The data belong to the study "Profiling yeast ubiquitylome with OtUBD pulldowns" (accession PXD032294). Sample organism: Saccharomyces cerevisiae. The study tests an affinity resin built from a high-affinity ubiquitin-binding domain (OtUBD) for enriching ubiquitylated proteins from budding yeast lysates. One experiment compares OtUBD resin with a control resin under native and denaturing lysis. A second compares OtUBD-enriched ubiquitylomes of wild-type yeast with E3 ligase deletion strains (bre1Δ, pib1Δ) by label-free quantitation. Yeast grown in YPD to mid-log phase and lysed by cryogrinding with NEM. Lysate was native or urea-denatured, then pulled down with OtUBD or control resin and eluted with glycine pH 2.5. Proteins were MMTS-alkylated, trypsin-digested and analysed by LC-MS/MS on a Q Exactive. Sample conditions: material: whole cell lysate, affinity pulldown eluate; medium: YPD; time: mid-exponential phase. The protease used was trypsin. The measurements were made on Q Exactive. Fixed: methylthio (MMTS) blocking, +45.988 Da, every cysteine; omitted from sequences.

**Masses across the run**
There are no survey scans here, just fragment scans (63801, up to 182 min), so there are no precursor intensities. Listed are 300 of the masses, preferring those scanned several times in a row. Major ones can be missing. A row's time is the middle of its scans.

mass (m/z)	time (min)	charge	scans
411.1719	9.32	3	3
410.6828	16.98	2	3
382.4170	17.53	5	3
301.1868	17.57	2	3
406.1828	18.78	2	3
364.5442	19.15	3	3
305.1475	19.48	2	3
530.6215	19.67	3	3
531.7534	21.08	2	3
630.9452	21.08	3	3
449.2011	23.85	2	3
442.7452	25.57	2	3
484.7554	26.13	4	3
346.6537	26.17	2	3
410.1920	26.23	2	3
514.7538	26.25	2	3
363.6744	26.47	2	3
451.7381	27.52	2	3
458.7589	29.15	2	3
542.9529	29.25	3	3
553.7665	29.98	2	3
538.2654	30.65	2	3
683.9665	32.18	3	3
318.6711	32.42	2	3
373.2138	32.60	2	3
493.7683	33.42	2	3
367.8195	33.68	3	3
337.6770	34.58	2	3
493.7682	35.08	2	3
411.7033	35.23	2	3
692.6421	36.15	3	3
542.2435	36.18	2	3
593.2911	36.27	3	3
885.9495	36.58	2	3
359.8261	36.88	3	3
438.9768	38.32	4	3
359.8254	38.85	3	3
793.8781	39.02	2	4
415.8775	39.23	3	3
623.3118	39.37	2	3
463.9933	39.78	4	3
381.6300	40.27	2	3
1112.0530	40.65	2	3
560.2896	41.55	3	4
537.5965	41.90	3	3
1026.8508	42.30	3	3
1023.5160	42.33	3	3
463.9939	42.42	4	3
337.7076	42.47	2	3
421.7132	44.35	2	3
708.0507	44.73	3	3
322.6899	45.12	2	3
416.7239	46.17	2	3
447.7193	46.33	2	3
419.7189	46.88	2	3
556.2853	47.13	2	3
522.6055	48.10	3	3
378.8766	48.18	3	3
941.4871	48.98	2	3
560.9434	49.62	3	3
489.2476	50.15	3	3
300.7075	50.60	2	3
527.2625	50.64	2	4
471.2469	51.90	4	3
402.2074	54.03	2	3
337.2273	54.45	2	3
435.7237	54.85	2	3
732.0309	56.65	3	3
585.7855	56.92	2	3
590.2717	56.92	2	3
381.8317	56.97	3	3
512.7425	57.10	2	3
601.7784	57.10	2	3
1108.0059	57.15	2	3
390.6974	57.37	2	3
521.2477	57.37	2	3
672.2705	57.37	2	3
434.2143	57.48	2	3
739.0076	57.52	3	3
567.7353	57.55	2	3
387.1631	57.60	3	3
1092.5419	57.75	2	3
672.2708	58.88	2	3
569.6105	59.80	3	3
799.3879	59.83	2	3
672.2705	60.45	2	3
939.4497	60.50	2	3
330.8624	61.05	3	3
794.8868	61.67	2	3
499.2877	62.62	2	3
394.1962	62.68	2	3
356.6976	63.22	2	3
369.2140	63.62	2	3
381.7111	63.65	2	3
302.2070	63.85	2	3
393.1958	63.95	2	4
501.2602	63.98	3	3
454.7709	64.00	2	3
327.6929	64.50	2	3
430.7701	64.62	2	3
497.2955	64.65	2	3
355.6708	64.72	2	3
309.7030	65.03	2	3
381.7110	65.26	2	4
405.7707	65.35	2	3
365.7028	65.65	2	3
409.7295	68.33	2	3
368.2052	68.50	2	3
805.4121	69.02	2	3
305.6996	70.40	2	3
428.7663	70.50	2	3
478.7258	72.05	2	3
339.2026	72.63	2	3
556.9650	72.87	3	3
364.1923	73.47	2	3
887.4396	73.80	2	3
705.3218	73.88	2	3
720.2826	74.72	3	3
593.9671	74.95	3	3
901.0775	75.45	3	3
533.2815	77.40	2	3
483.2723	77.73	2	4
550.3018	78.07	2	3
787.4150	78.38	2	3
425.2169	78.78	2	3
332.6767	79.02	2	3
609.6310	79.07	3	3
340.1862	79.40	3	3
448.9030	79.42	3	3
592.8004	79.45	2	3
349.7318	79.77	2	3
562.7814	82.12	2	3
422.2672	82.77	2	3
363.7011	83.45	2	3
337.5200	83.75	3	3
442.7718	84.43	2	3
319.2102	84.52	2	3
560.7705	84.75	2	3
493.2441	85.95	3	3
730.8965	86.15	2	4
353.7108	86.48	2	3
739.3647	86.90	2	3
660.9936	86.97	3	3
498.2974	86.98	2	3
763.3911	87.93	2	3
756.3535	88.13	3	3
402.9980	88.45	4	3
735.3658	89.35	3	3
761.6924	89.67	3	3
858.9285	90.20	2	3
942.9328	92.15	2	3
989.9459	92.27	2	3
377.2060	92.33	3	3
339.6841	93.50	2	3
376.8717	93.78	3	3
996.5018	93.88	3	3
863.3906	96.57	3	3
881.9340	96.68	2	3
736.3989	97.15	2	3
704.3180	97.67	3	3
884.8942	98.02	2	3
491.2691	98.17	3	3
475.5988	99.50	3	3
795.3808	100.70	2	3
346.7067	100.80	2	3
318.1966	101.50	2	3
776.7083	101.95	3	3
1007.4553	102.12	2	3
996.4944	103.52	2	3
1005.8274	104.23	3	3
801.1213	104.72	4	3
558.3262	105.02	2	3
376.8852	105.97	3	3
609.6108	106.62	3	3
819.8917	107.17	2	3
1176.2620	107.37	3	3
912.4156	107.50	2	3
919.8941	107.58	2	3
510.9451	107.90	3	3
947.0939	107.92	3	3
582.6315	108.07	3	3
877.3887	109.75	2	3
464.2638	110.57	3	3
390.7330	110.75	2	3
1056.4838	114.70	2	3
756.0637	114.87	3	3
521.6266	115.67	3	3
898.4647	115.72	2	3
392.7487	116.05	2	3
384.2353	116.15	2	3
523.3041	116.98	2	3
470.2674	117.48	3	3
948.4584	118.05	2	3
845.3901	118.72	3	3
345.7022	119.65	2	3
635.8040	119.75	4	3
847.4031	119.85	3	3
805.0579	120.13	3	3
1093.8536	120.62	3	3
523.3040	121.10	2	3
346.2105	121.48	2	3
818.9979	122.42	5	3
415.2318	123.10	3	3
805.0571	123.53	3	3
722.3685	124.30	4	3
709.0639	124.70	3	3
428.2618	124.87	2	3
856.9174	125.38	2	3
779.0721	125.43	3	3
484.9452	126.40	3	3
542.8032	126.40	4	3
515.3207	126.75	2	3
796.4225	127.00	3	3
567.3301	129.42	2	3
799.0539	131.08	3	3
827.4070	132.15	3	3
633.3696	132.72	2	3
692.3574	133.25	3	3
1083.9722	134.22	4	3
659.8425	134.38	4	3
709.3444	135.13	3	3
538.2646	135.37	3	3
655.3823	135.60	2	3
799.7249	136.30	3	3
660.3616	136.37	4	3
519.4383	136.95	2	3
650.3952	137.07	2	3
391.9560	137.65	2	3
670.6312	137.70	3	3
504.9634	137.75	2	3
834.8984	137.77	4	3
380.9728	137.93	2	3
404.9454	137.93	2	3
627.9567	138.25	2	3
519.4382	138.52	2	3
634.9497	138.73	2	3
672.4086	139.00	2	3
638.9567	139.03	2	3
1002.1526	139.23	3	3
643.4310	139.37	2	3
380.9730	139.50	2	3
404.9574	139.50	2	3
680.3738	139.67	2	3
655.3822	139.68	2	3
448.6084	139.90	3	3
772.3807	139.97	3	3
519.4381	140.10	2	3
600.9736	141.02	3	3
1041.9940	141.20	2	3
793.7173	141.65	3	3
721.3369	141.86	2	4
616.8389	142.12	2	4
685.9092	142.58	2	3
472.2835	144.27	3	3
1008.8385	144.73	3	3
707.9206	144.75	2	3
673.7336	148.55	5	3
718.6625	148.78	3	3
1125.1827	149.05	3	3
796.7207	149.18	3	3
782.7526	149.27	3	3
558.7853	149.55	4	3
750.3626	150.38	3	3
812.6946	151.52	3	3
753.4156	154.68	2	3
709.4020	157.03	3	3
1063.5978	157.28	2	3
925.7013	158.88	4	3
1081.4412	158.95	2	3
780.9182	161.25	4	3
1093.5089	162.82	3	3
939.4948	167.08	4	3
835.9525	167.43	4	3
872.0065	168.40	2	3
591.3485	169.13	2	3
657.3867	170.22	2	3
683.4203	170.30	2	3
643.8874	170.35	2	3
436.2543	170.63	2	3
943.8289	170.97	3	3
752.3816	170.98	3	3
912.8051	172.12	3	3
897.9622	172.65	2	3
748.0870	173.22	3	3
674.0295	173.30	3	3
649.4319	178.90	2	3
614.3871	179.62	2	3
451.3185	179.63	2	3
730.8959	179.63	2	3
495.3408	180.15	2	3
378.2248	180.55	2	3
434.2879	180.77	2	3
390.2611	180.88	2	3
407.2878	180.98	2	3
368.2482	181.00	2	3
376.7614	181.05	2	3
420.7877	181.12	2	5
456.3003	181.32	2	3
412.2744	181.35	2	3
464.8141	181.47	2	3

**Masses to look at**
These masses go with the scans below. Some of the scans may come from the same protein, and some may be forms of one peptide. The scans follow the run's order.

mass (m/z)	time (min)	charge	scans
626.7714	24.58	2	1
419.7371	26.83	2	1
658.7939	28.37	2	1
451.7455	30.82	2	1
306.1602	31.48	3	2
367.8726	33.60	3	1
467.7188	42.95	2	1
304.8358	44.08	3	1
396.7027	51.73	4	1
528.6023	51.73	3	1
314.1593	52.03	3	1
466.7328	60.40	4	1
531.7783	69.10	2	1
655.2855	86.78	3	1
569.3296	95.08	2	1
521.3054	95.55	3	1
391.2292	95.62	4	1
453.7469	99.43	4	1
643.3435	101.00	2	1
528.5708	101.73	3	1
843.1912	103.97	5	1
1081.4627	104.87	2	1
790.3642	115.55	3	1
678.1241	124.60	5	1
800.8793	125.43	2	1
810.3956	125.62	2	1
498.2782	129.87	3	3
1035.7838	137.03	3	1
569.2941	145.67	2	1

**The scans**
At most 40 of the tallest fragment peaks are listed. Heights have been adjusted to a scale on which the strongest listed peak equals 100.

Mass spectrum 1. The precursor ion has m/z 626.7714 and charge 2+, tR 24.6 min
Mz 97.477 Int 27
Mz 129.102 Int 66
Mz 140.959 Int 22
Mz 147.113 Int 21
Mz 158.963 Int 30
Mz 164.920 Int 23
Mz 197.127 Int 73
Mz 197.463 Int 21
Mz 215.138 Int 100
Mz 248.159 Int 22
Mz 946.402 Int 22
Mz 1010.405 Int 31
Candidates:
#1 EIDNEM(+15.99)EQTK	90%
Fragment assignments: a2 at 215.138, y1-H2O at 129.102, y8 at 1010.405, y2 at 248.159, y1 at 147.113

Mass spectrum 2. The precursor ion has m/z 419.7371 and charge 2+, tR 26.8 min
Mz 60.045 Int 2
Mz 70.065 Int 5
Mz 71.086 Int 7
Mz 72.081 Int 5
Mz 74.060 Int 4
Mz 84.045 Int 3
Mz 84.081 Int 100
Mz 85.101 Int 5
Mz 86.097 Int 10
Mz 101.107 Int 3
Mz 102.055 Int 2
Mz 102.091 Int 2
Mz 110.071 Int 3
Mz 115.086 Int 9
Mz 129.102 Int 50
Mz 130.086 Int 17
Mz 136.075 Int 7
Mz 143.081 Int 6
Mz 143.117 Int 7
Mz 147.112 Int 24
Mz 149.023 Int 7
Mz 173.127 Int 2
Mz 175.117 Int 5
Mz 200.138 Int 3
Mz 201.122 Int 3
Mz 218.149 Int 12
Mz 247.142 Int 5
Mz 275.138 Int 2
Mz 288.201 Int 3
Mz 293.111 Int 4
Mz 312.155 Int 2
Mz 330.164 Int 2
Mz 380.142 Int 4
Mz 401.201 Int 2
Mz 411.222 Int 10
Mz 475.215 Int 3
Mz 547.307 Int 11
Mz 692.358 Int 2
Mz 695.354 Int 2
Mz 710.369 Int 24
Candidates:
#1 KYESLAK	99%
Fragment assignments: immonium K-NH3 at 84.081, y1-H2O at 129.102, y6 at 710.369, y1 at 147.112, y1-NH3 at 130.086, y2 at 218.149, y5 at 547.307, parent-NH3++ at 411.222, immonium L/I at 86.097, immonium Y at 136.075, internal YES at 380.142, immonium E-H2O at 84.045, y2-H2O at 200.138, a1 at 101.107, y2-NH3 at 201.122, immonium S at 60.045, b6 at 692.358, internal ESL-H2O at 312.155, b2-NH3 at 275.138, internal ESLA at 401.201, immonium E at 102.055, internal ESL at 330.164

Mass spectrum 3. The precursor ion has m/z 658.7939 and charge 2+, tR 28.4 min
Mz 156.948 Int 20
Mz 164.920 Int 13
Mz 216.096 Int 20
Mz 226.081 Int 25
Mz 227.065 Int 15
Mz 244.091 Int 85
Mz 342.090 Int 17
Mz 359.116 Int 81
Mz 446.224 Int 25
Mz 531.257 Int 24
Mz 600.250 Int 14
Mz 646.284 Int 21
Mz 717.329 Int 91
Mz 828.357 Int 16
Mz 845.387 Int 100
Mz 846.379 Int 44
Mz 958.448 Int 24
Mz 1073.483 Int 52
Candidates:
#1 NEDIQADNGGQR	99%
Fragment assignments: y8 at 845.387, y7 at 717.329, b2 at 244.091, b3 at 359.116, y10 at 1073.483, b2-H2O at 226.081, y9 at 958.448, y5 at 531.257, y6 at 646.284, a2 at 216.096, b3-NH3 at 342.090, y8-NH3 at 828.357, b2-NH3 at 227.065, b5 at 600.250

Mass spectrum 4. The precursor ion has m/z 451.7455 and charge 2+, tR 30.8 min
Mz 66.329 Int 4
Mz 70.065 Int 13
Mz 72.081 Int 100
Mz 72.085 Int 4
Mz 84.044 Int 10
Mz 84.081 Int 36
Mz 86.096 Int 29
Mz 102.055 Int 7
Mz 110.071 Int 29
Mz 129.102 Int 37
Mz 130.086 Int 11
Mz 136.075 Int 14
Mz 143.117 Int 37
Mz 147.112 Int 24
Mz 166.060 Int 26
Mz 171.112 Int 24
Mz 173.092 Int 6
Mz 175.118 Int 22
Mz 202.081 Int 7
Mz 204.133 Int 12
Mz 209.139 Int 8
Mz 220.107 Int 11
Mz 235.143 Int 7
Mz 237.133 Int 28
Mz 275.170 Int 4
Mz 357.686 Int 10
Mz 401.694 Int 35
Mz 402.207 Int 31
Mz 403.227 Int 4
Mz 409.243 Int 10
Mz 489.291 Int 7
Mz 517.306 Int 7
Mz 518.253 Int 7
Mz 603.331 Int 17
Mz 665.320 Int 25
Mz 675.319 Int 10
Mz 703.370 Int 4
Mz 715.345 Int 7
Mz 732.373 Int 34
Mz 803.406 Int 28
Candidates:
#1 VAENWRK	99%
Fragment assignments: immonium V at 72.081, a2 at 143.117, y1-H2O at 129.102, immonium K-NH3 at 84.081, y5 at 732.373, y6++ at 402.207, y6 at 803.406, b2 at 171.112, y1 at 147.112, y4 at 603.331, y1-NH3 at 130.086, immonium E-H2O at 84.044, y5-H2O++ at 357.686, y3 at 489.291, immonium E at 102.055, y5-NH3 at 715.345
Apparently also in the isolation window: VHFDQAGK (2+), giving y2 at 204.133, b2 at 237.133, y3 at 275.170, y4 at 403.227, y5 at 518.253, y6 at 665.320

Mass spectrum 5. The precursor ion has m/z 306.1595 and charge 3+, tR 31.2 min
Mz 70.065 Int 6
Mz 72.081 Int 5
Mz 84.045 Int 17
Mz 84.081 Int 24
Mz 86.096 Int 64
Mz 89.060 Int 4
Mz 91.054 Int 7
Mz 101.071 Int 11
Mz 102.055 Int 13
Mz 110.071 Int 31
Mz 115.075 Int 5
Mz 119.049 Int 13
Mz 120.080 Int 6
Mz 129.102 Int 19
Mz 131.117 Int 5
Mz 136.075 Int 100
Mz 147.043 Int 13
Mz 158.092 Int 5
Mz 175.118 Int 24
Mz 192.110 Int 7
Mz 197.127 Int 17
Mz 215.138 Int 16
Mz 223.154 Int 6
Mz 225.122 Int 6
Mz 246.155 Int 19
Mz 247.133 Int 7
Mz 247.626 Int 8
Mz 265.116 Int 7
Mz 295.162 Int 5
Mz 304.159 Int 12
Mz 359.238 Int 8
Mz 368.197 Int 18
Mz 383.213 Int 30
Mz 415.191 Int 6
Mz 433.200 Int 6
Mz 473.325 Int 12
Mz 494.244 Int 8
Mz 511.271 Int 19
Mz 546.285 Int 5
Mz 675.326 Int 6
Candidates:
#1 YELQHAR	99%
Fragment assignments: immonium Y at 136.075, immonium L/I at 86.096, immonium H at 110.071, y3 at 383.213, y1 at 175.118, y4 at 511.271, y2 at 246.155, y6-H2O++ at 368.197, immonium E-H2O at 84.045, immonium E at 102.055, immonium Q at 101.071, y4-NH3++ at 247.626, y4-NH3 at 494.244, a2 at 265.116, y3++ at 192.110, y1-NH3 at 158.092

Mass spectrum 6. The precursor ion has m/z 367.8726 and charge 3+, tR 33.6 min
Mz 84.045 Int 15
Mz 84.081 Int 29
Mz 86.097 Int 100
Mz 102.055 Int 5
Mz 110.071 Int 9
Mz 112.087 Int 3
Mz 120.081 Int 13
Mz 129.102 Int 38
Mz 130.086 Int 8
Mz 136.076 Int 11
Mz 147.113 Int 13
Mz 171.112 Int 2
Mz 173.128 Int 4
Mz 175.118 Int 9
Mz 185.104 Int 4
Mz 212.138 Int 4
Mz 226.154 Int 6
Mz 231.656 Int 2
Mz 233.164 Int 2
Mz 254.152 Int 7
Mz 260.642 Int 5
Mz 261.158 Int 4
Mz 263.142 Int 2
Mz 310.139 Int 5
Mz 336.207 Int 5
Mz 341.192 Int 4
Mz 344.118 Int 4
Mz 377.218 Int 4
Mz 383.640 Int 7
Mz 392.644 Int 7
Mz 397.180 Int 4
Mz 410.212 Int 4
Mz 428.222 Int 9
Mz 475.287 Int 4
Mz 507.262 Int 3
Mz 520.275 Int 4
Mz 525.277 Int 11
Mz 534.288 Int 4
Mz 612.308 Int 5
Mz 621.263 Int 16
Candidates:
#1 TKFLSPSGHK	99%
Fragment assignments: immonium L/I at 86.097, y1-H2O at 129.102, immonium K-NH3 at 84.081, y1 at 147.113, immonium F at 120.081, y5 at 525.277, y4 at 428.222, immonium H at 110.071, y1-NH3 at 130.086, y6 at 612.308, b2-H2O at 212.138, internal FL at 261.158, y3 at 341.192, b3 at 377.218, y4-H2O at 410.212, y5-H2O at 507.262, internal FL-CO at 233.164, y5++ at 263.142

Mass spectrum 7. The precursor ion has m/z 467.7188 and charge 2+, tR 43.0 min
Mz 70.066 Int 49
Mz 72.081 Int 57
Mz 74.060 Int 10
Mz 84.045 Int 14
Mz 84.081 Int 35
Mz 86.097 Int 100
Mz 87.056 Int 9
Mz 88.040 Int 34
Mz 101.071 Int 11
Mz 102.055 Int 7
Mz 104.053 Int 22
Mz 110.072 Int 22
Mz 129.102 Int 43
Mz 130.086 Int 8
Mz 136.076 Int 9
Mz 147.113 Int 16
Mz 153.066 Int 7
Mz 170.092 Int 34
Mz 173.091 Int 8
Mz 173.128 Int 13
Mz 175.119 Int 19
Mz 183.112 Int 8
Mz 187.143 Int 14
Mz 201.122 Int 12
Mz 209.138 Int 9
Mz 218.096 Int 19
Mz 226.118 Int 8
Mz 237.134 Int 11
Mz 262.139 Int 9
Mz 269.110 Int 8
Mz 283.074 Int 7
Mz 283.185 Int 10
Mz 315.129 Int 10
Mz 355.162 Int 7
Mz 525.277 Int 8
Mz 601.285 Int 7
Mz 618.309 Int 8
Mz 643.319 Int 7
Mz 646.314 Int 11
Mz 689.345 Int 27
Candidates:
#1 NMAQDIDK	99%
Fragment assignments: immonium L/I at 86.097, y1-H2O at 129.102, immonium K-NH3 at 84.081, immonium D at 88.040, y6 at 689.345, immonium M at 104.053, a2 at 218.096, y1 at 147.113, immonium Q-NH3 at 84.045, immonium Q at 101.071, internal AQD at 315.129, a1 at 87.056, y2 at 262.139, y1-NH3 at 130.086, y5 at 618.309, y5-NH3 at 601.285

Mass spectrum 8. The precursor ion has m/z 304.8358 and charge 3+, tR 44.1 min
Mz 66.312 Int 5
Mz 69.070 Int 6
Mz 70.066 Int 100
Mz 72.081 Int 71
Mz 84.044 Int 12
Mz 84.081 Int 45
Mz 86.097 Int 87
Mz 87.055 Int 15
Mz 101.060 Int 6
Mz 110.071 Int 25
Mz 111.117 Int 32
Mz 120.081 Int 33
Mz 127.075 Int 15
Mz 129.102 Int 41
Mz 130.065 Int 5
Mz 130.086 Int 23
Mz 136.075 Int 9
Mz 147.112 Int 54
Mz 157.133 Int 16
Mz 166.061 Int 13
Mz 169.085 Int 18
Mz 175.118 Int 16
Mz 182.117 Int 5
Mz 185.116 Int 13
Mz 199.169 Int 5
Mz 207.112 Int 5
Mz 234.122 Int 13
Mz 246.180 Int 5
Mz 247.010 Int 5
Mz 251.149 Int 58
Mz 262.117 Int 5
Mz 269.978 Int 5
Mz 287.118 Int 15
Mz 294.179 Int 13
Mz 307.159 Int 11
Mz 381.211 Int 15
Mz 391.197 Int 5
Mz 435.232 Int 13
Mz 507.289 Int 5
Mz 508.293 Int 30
Candidates:
#1 LHPSPSFK	80%
#2 RFIDSFK	20%
Different peptides fit this precursor.
Fragment assignments under the best match: immonium P at 70.066, immonium L/I at 86.097, b2 at 251.149, y1 at 147.112, immonium K-NH3 at 84.081, y1-H2O at 129.102, immonium F at 120.081, immonium H at 110.071, y1-NH3 at 130.086, y3 at 381.211, y2 at 294.179, b4 at 435.232, y7-H2O++ at 391.197

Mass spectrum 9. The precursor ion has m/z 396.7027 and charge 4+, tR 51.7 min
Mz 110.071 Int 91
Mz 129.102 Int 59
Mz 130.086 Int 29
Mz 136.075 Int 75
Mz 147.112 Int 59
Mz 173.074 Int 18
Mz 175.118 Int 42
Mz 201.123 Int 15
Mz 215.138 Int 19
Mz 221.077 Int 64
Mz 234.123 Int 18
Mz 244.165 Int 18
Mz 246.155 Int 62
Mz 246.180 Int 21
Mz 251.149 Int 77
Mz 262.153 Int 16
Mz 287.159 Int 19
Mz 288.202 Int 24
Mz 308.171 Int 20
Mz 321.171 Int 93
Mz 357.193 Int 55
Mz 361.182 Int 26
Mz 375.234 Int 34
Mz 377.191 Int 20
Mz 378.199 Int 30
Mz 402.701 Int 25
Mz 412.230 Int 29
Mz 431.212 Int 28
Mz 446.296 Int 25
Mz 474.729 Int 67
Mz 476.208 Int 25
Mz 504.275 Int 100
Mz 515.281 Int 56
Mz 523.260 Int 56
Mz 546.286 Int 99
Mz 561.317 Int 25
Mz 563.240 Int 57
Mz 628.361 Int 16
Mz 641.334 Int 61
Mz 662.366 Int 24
Candidates:
#1 LHGSQLSGYHEISR	99%
Fragment assignments: y4 at 504.275, y5++ at 321.171, immonium H at 110.071, b2 at 251.149, immonium Y at 136.075, y8++ at 474.729, y5 at 641.334, b5 at 523.260, y1 at 175.118, y3 at 375.234, y7++ at 431.212, y6++ at 402.701, b3 at 308.171, b4-H2O at 377.191, y2 at 262.153, internal LS at 201.123

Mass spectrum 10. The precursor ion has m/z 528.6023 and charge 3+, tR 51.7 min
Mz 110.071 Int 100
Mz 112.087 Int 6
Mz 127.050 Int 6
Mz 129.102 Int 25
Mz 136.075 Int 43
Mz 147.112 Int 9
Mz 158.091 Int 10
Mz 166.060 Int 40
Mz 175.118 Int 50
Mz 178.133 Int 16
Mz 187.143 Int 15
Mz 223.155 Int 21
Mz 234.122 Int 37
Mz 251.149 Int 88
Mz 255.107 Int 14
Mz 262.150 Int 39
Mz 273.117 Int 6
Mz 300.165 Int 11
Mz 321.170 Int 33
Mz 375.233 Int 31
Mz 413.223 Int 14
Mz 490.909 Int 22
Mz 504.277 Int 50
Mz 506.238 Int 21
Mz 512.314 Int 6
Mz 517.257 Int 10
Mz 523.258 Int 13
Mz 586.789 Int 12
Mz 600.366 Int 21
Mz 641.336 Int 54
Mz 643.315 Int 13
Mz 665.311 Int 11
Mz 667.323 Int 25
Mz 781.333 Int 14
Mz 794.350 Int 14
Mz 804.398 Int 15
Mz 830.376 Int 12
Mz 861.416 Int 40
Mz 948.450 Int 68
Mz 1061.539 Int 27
Same neutral mass as scan 9, at another charge and at about the same time. Recurring here: that scan's b2, b5, y1, y2, y3, y4, y5 and y5++.
Candidates:
#1 LHGSQLSGYHEISR	99%
Fragment assignments: immonium H at 110.071, b2 at 251.149, y8 at 948.450, y5 at 641.336, y1 at 175.118, y4 at 504.277, immonium Y at 136.075, y7 at 861.416, y2 at 262.150, y5++ at 321.170, y3 at 375.233, y9 at 1061.539, y12++ at 667.323, y13+++ at 490.909, b5-NH3 at 506.238, a2 at 223.155, y6 at 804.398, internal GSQ-H2O at 255.107, b5 at 523.258, y10-NH3++ at 586.789, y1-NH3 at 158.091, internal GSQ at 273.117, immonium R-NH3 at 112.087

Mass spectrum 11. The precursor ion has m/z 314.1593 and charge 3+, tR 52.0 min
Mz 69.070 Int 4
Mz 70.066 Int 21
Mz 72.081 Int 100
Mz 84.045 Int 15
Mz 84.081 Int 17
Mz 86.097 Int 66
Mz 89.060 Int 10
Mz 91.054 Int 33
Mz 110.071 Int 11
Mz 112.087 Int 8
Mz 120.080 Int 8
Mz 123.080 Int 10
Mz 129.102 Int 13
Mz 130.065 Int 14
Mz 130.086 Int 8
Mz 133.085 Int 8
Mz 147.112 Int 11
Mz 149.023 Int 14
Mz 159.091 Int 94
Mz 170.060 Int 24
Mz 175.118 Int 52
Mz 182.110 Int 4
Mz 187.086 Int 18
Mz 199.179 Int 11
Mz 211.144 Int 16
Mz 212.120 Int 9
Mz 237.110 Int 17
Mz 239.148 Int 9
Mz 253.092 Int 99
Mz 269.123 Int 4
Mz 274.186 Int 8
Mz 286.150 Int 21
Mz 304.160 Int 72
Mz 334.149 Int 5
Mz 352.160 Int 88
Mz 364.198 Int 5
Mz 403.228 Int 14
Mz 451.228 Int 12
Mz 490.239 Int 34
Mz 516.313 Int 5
Candidates:
#1 DHVVWER	98%
Fragment assignments: immonium V at 72.081, b2 at 253.092, immonium W at 159.091, b3 at 352.160, y2 at 304.160, y1 at 175.118, y3 at 490.239, y2-H2O at 286.150, y3-NH3++ at 237.110, immonium E-H2O at 84.045, b4 at 451.228, immonium H at 110.071, immonium R-NH3 at 112.087, b3-H2O at 334.149

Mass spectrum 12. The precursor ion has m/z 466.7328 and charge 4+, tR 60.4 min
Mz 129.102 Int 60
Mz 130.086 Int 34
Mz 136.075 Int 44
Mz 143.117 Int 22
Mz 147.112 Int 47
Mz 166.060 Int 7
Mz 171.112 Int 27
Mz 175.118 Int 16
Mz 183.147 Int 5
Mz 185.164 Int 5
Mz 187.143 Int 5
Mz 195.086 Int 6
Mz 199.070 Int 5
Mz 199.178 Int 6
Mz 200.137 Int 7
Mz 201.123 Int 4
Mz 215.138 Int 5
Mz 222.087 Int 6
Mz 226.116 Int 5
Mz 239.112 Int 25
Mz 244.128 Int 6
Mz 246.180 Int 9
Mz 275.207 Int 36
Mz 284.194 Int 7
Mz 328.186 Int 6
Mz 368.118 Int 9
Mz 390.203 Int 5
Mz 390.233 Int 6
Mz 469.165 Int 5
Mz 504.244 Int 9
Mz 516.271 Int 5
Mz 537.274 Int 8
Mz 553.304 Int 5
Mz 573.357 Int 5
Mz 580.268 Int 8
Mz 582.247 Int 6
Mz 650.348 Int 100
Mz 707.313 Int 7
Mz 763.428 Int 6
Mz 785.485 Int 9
Candidates:
#1 THDDIVHDDDKDVLVK	90%
Fragment assignments: y1-H2O at 129.102, y1 at 147.112, y1-NH3 at 130.086, b2 at 239.112, y2 at 246.180, internal HDD at 368.118, internal DIV at 328.186, b5 at 582.247, y5 at 573.357, b4 at 469.165

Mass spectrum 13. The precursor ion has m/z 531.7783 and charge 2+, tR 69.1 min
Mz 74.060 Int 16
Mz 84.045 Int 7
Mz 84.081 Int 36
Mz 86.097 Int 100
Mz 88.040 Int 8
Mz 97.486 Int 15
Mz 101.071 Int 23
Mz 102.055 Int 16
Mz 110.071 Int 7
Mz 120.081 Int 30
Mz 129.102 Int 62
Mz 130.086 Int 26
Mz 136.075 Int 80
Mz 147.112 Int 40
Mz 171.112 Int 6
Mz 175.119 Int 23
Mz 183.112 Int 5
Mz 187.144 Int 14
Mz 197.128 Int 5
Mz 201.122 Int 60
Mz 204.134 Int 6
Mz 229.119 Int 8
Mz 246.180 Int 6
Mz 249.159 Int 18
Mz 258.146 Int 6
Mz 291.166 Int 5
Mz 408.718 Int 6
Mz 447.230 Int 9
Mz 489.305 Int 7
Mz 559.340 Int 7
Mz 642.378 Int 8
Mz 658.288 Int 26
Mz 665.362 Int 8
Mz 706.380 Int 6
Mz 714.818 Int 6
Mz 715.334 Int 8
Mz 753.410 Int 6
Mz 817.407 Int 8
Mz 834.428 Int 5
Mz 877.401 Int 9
Candidates:
#1 DLQM(+15.99)AELVK	99%
Fragment assignments: immonium L/I at 86.097, y1-H2O at 129.102, a2 at 201.122, y1 at 147.112, immonium K-NH3 at 84.081, y1-NH3 at 130.086, immonium Q at 101.071, immonium E at 102.055, b2 at 229.119, y6-CH4SO at 642.378, a1 at 88.040, y7-NH3 at 817.407, immonium E-H2O at 84.045, y5 at 559.340, y6 at 706.380, y7-H2O++ at 408.718, y2 at 246.180, y7 at 834.428

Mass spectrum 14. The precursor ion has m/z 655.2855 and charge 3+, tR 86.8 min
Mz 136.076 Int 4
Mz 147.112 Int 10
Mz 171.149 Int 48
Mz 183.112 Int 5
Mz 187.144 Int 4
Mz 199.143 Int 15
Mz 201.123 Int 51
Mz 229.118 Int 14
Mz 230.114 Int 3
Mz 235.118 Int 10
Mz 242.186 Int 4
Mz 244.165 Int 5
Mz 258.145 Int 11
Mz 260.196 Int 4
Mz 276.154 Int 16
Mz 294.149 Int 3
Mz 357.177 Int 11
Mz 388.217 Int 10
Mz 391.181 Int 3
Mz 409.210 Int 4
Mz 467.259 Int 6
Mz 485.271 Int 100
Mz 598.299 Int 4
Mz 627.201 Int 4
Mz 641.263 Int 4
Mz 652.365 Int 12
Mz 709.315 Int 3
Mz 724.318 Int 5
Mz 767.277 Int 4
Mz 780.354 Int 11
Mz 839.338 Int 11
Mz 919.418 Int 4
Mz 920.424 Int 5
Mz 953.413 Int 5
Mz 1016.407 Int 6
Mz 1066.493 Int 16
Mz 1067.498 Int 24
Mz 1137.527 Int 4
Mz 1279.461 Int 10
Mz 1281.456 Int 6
Candidates:
#1 DLQQNM(+15.99)EHIDDAFDEK	90%
Fragment assignments: a2 at 201.123, y2 at 276.154, b2 at 229.118, b3 at 357.177, y2-H2O at 258.145, y7 at 839.338, y1 at 147.112, y6 at 724.318, y3 at 391.181

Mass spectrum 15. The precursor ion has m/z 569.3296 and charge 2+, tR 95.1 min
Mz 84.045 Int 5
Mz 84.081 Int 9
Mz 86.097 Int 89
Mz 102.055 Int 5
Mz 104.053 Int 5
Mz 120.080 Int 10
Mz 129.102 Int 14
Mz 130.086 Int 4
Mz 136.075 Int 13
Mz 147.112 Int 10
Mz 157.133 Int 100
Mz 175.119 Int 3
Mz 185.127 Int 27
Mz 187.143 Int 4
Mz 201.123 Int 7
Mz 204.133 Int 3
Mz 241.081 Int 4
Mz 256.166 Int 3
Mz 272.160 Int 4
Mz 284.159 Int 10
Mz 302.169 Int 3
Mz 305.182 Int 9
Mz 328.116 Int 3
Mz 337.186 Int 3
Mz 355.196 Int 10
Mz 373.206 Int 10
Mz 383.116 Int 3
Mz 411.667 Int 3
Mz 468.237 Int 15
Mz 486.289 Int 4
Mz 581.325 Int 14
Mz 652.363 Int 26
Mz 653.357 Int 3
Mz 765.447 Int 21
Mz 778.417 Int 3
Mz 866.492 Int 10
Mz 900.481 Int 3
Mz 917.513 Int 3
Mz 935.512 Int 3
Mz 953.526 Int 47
Candidates:
#1 AISTLALYGTK	99%
Fragment assignments: a2 at 157.133, immonium L/I at 86.097, y9 at 953.526, b2 at 185.127, y6 at 652.363, y7 at 765.447, y5 at 581.325, y1-H2O at 129.102, immonium Y at 136.075, b4 at 373.206, internal IST-H2O at 284.159, y1 at 147.112, b4-H2O at 355.196, y8 at 866.492, immonium K-NH3 at 84.081, y3 at 305.182, internal IS at 201.123, b5 at 486.289, y1-NH3 at 130.086, b3 at 272.160, y9-H2O at 935.512, internal IST at 302.169

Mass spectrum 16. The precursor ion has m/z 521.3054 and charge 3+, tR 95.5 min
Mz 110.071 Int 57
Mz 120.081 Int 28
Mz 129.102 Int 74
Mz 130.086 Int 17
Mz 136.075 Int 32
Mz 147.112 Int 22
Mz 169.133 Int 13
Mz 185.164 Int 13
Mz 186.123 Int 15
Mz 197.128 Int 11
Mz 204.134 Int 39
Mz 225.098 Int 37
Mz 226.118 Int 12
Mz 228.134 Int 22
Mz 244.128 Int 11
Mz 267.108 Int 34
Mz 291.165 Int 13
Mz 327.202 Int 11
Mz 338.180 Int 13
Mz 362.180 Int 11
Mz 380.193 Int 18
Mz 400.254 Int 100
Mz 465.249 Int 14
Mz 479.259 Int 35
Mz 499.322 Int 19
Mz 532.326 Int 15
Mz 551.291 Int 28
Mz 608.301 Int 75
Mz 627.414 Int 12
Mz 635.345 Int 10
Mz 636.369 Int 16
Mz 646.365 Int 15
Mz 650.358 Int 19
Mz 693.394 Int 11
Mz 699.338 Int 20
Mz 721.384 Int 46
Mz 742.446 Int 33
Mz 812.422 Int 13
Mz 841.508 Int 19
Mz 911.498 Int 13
Candidates:
#1 HELVEIVDKVPVGK	99%
Fragment assignments: y4 at 400.254, b5 at 608.301, y1-H2O at 129.102, immonium H at 110.071, b6 at 721.384, y2 at 204.134, b4 at 479.259, b2 at 267.108, y7 at 742.446, y1 at 147.112, y8 at 841.508, y5 at 499.322, b3 at 380.193, y1-NH3 at 130.086, y2-H2O at 186.123, internal VP-CO at 169.133, y6 at 627.414, b3-H2O at 362.180, internal VP at 197.128, a6 at 693.394, internal DK at 244.128

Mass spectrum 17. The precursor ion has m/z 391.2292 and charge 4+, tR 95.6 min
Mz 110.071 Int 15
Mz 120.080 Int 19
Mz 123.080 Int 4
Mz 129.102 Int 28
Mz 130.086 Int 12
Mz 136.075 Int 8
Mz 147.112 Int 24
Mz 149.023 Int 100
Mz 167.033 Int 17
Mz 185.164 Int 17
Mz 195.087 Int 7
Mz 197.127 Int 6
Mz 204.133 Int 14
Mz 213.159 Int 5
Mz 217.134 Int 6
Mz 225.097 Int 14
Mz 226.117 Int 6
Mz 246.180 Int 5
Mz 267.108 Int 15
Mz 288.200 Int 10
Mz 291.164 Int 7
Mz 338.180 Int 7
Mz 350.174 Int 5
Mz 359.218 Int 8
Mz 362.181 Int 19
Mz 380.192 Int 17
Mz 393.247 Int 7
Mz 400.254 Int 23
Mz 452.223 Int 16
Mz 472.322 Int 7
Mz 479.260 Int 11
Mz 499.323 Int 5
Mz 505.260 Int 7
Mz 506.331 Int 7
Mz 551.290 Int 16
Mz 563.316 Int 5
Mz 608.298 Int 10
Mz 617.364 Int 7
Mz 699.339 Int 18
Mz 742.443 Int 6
The same neutral mass as scan 16, at another charge and at about the same time. Shared peaks include scan 16's b3, b4, b5, y1, y2, y4, y5 and y7.
Candidates:
#1 HELVEIVDKVPVGK	99%
Fragment assignments: y1-H2O at 129.102, y1 at 147.112, y4 at 400.254, b3-H2O at 362.181, b3 at 380.192, b2 at 267.108, immonium H at 110.071, y2 at 204.133, y1-NH3 at 130.086, b4 at 479.260, b5 at 608.298, y7 at 742.443, y5 at 499.323

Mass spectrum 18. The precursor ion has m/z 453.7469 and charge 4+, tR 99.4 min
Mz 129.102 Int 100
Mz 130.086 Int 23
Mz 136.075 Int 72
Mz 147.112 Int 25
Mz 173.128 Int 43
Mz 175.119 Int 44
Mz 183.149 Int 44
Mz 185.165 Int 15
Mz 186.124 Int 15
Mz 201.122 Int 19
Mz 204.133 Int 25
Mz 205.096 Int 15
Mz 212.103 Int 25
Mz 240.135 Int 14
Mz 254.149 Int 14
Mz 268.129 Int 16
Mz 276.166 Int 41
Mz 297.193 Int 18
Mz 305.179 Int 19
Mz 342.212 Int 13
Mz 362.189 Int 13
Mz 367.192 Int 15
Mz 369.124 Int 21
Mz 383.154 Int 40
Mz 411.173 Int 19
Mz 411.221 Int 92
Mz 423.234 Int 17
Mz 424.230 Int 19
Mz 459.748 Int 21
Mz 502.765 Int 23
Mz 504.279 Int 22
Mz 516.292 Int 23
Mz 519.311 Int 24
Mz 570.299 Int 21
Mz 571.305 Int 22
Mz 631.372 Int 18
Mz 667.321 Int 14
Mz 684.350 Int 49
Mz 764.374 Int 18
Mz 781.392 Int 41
Candidates:
#1 RKHNVDAPIPNFFTR	99%
Fragment assignments: b7++ at 411.221, y5 at 684.350, y1 at 175.119, y2 at 276.166, y6 at 781.392, b9++ at 516.292, b8++ at 459.748, y4 at 570.299, y13++ at 764.374, y3 at 423.234, b6-NH3++ at 367.192, y5-NH3 at 667.321

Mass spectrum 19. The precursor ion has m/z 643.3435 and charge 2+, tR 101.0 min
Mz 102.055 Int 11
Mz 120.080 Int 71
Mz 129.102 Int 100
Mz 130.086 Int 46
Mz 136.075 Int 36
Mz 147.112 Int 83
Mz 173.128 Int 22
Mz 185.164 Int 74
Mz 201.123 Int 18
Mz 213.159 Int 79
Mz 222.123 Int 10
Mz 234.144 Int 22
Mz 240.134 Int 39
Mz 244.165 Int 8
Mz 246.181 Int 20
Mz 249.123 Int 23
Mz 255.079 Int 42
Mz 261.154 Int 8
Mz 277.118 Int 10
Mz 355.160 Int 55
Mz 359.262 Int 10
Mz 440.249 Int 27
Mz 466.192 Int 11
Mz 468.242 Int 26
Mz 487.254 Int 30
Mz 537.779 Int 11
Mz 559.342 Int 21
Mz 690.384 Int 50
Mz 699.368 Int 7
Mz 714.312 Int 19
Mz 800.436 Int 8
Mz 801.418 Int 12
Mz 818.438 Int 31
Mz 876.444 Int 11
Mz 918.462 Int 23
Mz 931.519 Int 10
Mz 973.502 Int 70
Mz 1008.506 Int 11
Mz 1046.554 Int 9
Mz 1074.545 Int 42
Against scan 13, the neutral mass is about 223.13 Da heavier. Recurring here: that scan's y1, y2 and y5.
Candidates:
#1 (-17.03)-QKDLQMAELVK	99%
Fragment assignments: y1-H2O at 129.102, y1 at 147.112, b3 at 355.160, y6 at 690.384, y1-NH3 at 130.086, b2 at 240.134, y7 at 818.438, a4 at 440.249, b4 at 468.242, y5 at 559.342, y2 at 246.181, y7-NH3 at 801.418, immonium E at 102.055, y3 at 359.262, b2-H2O at 222.123, y8 at 931.519, y9 at 1046.554, y7-H2O at 800.436

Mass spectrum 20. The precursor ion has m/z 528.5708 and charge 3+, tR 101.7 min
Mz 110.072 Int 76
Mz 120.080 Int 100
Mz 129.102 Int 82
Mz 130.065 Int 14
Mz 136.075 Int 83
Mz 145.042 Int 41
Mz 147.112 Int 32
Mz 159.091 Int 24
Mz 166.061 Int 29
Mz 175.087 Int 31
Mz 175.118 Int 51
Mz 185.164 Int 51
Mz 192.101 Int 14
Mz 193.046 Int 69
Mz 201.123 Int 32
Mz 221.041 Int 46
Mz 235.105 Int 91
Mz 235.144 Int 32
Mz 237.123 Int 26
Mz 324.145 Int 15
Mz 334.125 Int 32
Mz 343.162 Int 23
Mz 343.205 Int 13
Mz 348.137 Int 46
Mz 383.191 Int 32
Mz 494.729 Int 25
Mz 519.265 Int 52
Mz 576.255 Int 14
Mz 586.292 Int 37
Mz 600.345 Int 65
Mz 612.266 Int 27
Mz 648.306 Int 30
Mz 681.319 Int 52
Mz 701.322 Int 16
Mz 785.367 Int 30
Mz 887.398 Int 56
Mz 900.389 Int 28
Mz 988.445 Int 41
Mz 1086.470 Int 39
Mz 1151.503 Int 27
Candidates:
#1 ACIVYTWDHQSSK	99%
Fragment assignments: immonium Y at 136.075, y1-H2O at 129.102, immonium H at 110.072, a2 at 193.046, y7 at 887.398, b2 at 221.041, y8 at 988.445, y5 at 586.292, b3 at 334.125, y1 at 147.112, y9 at 1151.503, y8++ at 494.729, immonium W at 159.091, y6 at 701.322, y9++ at 576.255
Apparently also in the isolation window: DFPHWDHETWGR (3+), giving y1 at 175.118, y4 at 519.265, y5 at 648.306, y6 at 785.367, y7 at 900.389, y8 at 1086.470

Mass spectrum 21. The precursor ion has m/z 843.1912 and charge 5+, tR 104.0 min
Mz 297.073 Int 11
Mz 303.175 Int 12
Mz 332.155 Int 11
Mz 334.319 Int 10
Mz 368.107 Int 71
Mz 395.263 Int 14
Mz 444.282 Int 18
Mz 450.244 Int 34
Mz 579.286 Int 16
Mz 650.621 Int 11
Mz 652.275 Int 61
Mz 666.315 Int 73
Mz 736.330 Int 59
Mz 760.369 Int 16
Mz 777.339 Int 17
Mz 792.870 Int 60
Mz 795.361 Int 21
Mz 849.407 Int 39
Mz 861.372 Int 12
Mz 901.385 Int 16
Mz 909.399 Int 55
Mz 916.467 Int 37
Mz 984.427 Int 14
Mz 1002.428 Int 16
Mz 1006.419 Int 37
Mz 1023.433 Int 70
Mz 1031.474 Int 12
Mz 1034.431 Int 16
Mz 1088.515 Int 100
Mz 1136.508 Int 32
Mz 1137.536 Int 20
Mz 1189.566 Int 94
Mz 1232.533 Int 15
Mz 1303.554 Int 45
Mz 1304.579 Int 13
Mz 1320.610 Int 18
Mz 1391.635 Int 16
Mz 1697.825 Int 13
Candidates:
#1 LHQESEHANEQPAIIPQKDSSEETFTELNNESEFQR	90%
Fragment assignments: y5 at 666.315, y8 at 1023.433, b11++ at 652.275, b14++ at 792.870, b13++ at 736.330, y7 at 909.399, b11 at 1303.554, b15++ at 849.407, y8-NH3 at 1006.419, y3 at 450.244, y19-H2O++ at 1136.508, y6 at 795.361, y6-H2O at 777.339, y4 at 579.286, internal PAII at 395.263, b15 at 1697.825, y2 at 303.175, b7 at 861.372

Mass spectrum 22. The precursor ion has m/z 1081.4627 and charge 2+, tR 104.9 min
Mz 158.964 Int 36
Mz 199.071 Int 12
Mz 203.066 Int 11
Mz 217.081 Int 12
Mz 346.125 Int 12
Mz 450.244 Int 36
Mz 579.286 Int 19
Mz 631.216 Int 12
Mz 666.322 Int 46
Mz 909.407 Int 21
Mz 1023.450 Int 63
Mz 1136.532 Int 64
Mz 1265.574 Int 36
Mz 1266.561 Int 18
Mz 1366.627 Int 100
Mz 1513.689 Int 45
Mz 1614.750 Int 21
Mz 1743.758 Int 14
Relative to scan 21, the neutral mass is about 2050.01 Da lighter. Shared peaks include scan 21's y3, y4, y5, y7 and y8.
Candidates:
#1 DSSEETFTELNNESEFQR	99%
Fragment assignments: y11 at 1366.627, y9 at 1136.532, y8 at 1023.450, y5 at 666.322, y12 at 1513.689, y10 at 1265.574, y3 at 450.244, y13 at 1614.750, y7 at 909.407, y4 at 579.286, y14 at 1743.758, internal SEE at 346.125, b6-H2O at 631.216, internal SE-H2O at 199.071, internal SE at 217.081, b2 at 203.066

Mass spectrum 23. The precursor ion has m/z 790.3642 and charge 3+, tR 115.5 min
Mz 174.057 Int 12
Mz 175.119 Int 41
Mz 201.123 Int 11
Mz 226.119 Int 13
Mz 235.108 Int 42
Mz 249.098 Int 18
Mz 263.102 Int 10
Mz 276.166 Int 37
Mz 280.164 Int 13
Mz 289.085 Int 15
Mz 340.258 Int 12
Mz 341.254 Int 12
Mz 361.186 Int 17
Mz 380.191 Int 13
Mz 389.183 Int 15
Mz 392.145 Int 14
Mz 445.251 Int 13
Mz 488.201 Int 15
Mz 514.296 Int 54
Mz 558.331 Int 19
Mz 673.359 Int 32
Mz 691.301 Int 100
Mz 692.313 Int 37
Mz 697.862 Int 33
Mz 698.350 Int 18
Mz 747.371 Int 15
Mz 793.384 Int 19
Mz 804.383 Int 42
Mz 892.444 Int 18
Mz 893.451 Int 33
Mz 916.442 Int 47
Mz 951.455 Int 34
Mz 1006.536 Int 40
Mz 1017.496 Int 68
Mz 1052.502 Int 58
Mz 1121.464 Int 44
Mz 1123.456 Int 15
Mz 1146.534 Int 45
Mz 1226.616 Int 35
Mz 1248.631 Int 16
Candidates:
#1 KVLDEGCSNEPVTFLGENDTR	90%
Fragment assignments: y6 at 691.301, y9 at 1052.502, b10 at 1121.464, y7 at 804.383, y1 at 175.119, y2 at 276.166, y8 at 951.455, internal PVTFL at 558.331, y11 at 1248.631, b3 at 341.254

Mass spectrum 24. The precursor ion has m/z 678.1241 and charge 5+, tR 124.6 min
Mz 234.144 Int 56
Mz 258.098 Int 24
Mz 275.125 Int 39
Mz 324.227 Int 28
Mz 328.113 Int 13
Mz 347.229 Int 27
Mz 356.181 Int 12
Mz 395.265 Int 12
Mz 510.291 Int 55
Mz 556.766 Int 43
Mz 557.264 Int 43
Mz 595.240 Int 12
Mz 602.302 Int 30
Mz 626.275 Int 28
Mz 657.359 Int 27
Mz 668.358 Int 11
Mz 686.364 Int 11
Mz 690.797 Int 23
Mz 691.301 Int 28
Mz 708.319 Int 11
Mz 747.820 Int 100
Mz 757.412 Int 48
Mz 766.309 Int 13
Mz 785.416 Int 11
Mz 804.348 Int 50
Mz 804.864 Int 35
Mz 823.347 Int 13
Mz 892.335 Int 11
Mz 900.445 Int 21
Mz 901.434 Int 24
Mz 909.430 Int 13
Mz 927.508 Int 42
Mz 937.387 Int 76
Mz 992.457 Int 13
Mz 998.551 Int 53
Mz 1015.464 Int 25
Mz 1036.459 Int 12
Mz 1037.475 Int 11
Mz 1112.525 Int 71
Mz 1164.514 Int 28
Candidates:
#1 HHVVEPHDANDENLPLLADASPDDQFYISK	99%
Fragment assignments: b13++ at 747.820, y9 at 1112.525, y2 at 234.144, y4 at 510.291, y9++ 13C at 557.264, y9++ at 556.766, b2 at 275.125, b5 at 602.302, b11++ at 626.275, b12++ 13C at 691.301, internal LPL at 324.227, y5 at 657.359, y3 at 347.229, y8 at 1015.464, b12++ at 690.797, y7 at 900.445, b16++ at 909.430, internal PDD at 328.113, b3-H2O at 356.181, internal PLLA at 395.265, y6 at 785.416

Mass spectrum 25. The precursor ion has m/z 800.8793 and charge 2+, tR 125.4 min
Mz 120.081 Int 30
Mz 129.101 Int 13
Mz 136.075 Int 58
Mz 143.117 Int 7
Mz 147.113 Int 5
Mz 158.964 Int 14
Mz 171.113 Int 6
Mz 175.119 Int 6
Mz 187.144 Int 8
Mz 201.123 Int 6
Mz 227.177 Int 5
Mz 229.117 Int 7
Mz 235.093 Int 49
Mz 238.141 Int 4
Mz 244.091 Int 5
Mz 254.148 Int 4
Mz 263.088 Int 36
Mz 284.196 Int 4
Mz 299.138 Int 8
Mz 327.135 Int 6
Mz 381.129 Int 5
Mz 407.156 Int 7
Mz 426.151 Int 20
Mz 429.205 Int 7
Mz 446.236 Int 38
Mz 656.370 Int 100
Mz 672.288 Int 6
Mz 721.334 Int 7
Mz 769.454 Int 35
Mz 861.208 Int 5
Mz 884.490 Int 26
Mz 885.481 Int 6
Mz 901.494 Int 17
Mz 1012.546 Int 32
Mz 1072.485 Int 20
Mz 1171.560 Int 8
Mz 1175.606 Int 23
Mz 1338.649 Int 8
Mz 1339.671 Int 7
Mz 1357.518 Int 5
Candidates:
#1 CIYYQDLPLPSSR	99%
Fragment assignments: y6 at 656.370, immonium Y at 136.075, a2 at 235.093, y4 at 446.236, b2 at 263.088, y7 at 769.454, y9 at 1012.546, y8 at 884.490, y10 at 1175.606, b3 at 426.151, y11 at 1338.649, internal YY-CO at 299.138, internal DL at 229.117, y4-NH3 at 429.205, internal YQD at 407.156, internal DL-CO at 201.123, y1 at 175.119, internal YY at 327.135, internal QD at 244.091

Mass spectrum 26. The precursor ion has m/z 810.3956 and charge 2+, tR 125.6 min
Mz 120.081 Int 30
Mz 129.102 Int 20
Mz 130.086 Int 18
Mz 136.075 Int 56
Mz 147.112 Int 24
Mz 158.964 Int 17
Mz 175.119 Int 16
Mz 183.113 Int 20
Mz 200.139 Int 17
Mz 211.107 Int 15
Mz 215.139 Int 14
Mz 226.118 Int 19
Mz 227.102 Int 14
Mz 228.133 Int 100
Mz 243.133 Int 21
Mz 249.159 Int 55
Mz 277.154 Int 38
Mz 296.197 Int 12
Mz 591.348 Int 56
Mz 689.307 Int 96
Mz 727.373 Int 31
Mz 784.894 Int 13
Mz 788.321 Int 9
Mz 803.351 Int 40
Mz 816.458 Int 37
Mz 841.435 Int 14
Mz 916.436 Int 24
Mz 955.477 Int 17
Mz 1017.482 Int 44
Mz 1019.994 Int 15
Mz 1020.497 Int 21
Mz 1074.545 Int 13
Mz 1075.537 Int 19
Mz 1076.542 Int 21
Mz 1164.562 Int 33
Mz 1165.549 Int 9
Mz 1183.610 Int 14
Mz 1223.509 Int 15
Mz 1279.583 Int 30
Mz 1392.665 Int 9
Candidates:
#1 LNLDFTLNPNESDK	99%
Fragment assignments: b2 at 228.133, y6 at 689.307, y9 at 1017.482, y7 at 803.351, y10 at 1164.562, y11 at 1279.583, immonium F at 120.081, y8 at 916.436, y1 at 147.112, y1-H2O at 129.102, y1-NH3 at 130.086, a2 at 200.139, b2-NH3 at 211.107, internal TL at 215.139, y12 at 1392.665

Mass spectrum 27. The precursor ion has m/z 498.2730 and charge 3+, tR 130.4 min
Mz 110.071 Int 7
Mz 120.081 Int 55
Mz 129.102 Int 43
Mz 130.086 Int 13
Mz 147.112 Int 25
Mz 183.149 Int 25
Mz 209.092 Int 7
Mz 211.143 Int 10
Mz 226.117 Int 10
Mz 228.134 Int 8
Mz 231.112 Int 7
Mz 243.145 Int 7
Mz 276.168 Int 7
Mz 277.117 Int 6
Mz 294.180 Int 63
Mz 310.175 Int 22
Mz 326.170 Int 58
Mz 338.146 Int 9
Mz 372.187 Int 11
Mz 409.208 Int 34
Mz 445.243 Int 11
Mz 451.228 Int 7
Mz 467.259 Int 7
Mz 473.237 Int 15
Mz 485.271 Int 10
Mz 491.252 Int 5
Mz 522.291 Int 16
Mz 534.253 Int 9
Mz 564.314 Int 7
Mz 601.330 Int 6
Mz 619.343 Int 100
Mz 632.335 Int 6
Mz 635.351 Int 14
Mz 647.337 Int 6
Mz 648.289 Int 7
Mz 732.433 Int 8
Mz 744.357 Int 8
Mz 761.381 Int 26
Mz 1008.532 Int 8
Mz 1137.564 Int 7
Candidates:
#1 INKEFELPIDFK	99%
Fragment assignments: y5 at 619.343, y2 at 294.180, internal PID at 326.170, immonium F at 120.081, y1-H2O at 129.102, y3 at 409.208, b6 at 761.381, internal LP-CO at 183.149, y1 at 147.112, y5++ at 310.175, y4 at 522.291, internal PIDF at 473.237, y1-NH3 at 130.086, b6-H2O++ at 372.187, b4 at 485.271, internal LP at 211.143, internal KEFE at 534.253, y6 at 732.433, y8 at 1008.532, b6-NH3 at 744.357, b2 at 228.134, internal NK at 243.145, b4-H2O at 467.259, y2-H2O at 276.168, internal EF at 277.117, b5 at 632.335, y5-H2O at 601.330

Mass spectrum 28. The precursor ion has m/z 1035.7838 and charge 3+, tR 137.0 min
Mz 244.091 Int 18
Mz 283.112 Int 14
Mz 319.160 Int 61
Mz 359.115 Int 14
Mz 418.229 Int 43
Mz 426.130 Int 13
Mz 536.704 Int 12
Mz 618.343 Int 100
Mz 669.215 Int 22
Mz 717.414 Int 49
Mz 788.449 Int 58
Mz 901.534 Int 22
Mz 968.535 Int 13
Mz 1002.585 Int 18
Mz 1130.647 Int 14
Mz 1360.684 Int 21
Candidates:
#1 M(+15.99)YDNESNEQFDQDLDDQTLAVSIVGDK	90%
Fragment assignments: y6 at 618.343, y3 at 319.160, y8 at 788.449, y7 at 717.414, y4 at 418.229, y9 at 901.534, b5 at 669.215, y13 at 1360.684, y10 at 1002.585, internal NE at 244.091, a2 at 283.112, y11 at 1130.647, b3 at 426.130

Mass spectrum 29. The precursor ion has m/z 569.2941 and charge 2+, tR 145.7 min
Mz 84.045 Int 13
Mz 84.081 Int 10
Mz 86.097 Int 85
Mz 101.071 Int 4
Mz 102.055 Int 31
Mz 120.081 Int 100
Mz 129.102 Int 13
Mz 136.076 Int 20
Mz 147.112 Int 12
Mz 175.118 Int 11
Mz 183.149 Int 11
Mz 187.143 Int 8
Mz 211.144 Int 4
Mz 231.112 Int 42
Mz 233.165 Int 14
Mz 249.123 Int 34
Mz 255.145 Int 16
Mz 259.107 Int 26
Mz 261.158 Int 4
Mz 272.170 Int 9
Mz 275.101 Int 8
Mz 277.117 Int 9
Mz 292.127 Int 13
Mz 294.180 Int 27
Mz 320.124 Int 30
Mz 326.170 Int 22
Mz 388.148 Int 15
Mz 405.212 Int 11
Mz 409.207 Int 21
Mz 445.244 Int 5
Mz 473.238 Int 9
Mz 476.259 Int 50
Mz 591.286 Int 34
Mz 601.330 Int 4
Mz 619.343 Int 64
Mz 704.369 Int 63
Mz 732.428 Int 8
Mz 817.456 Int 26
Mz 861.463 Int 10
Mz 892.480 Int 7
Against scan 27, the neutral mass is about 355.22 Da lighter. Shared peaks include that scan's y1, y2, y3, y5 and y6. Moved by the same mass: scan 27's b5 to 277.117 (b2 here).
Candidates:
#1 EFELPIDFK	99%
Fragment assignments: immonium F at 120.081, immonium L/I at 86.097, y5 at 619.343, a2 at 249.123, a1 at 102.055, y2 at 294.180, b2-H2O at 259.107, internal PID at 326.170, y3 at 409.207, b3-H2O at 388.148, immonium E-H2O at 84.045, y1-H2O at 129.102, y1 at 147.112, internal LP-CO at 183.149, y7 at 861.463, immonium K-NH3 at 84.081, internal PIDF at 473.238, b2 at 277.117, y6 at 732.428, internal LP at 211.144, y5-H2O at 601.330

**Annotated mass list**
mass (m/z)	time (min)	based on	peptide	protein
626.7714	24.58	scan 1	EIDNEM(+15.99)EQTK	BUD4
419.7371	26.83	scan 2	KYESLAK	SLA2
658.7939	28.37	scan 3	NEDIQADNGGQR	BUD4
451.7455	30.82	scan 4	VAENWRK	RPL32
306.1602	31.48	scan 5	YELQHAR	SLA2
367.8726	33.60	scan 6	TKFLSPSGHK	RPL32
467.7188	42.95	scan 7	NMAQDIDK	BUD4
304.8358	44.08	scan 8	LHPSPSFK (uncertain)	RAM2, if the peptide is right
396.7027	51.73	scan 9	LHGSQLSGYHEISR	BUD4
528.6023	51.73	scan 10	LHGSQLSGYHEISR	BUD4
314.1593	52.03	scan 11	DHVVWER	PHO91
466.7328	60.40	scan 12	THDDIVHDDDKDVLVK	EUG1
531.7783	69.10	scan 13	DLQM(+15.99)AELVK	SLA2
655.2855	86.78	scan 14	DLQQNM(+15.99)EHIDDAFDEK	BUD4
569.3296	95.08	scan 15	AISTLALYGTK	BUD4
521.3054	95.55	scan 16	HELVEIVDKVPVGK	BUD4
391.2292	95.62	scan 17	HELVEIVDKVPVGK	BUD4
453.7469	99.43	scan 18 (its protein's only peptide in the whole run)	RKHNVDAPIPNFFTR	AVT3 (rests on one peptide)
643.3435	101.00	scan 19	(-17.03)-QKDLQMAELVK	SLA2
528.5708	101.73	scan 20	ACIVYTWDHQSSK	SLA2
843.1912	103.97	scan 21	LHQESEHANEQPAIIPQKDSSEETFTELNNESEFQR	BUD4
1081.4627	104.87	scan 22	DSSEETFTELNNESEFQR	BUD4
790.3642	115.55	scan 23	KVLDEGCSNEPVTFLGENDTR	BUD4
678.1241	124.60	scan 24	HHVVEPHDANDENLPLLADASPDDQFYISK	PHO91
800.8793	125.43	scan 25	CIYYQDLPLPSSR	GCD6
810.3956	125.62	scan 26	LNLDFTLNPNESDK	BUD4
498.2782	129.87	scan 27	INKEFELPIDFK	BUD4
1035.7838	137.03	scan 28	M(+15.99)YDNESNEQFDQDLDDQTLAVSIVGDK	GCD6
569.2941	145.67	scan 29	EFELPIDFK	BUD4

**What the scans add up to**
- Scans 1, 3, 7, 9, 10, 14, 15, 16, 17, 21, 22, 23, 26, 27 and 29: 13 peptides of Bud site selection protein 4 (BUD4, P47136). These scans cover residues 14-23, 128-135, 218-231, 330-366, 443-478, 1079-1089, 1121-1132, 1163-1176, 1327-1340 and 1357-1368 of its 1447 residues.
- Scans 2, 5, 13, 19 and 20: 5 peptides of Protein SLA2 (SLA2, P33338). These scans cover residues 30-42, 228-234, 477-483 and 525-535 of its 968 residues.
- Scans 4 and 6: 2 peptides of Large ribosomal subunit protein eL32 (RPL32, P38061). These scans cover residues 28-34 and 63-72 of its 130 residues.
- Scans 11 and 24: 2 peptides of Low-affinity phosphate transporter PHO91 (PHO91, P27514). These scans cover residues 43-72 and 341-347 of its 894 residues.
- Scans 25 and 28: 2 peptides of Translation initiation factor eIF2B subunit epsilon (GCD6, P32501). These scans cover residues 194-206 and 444-470 of its 712 residues.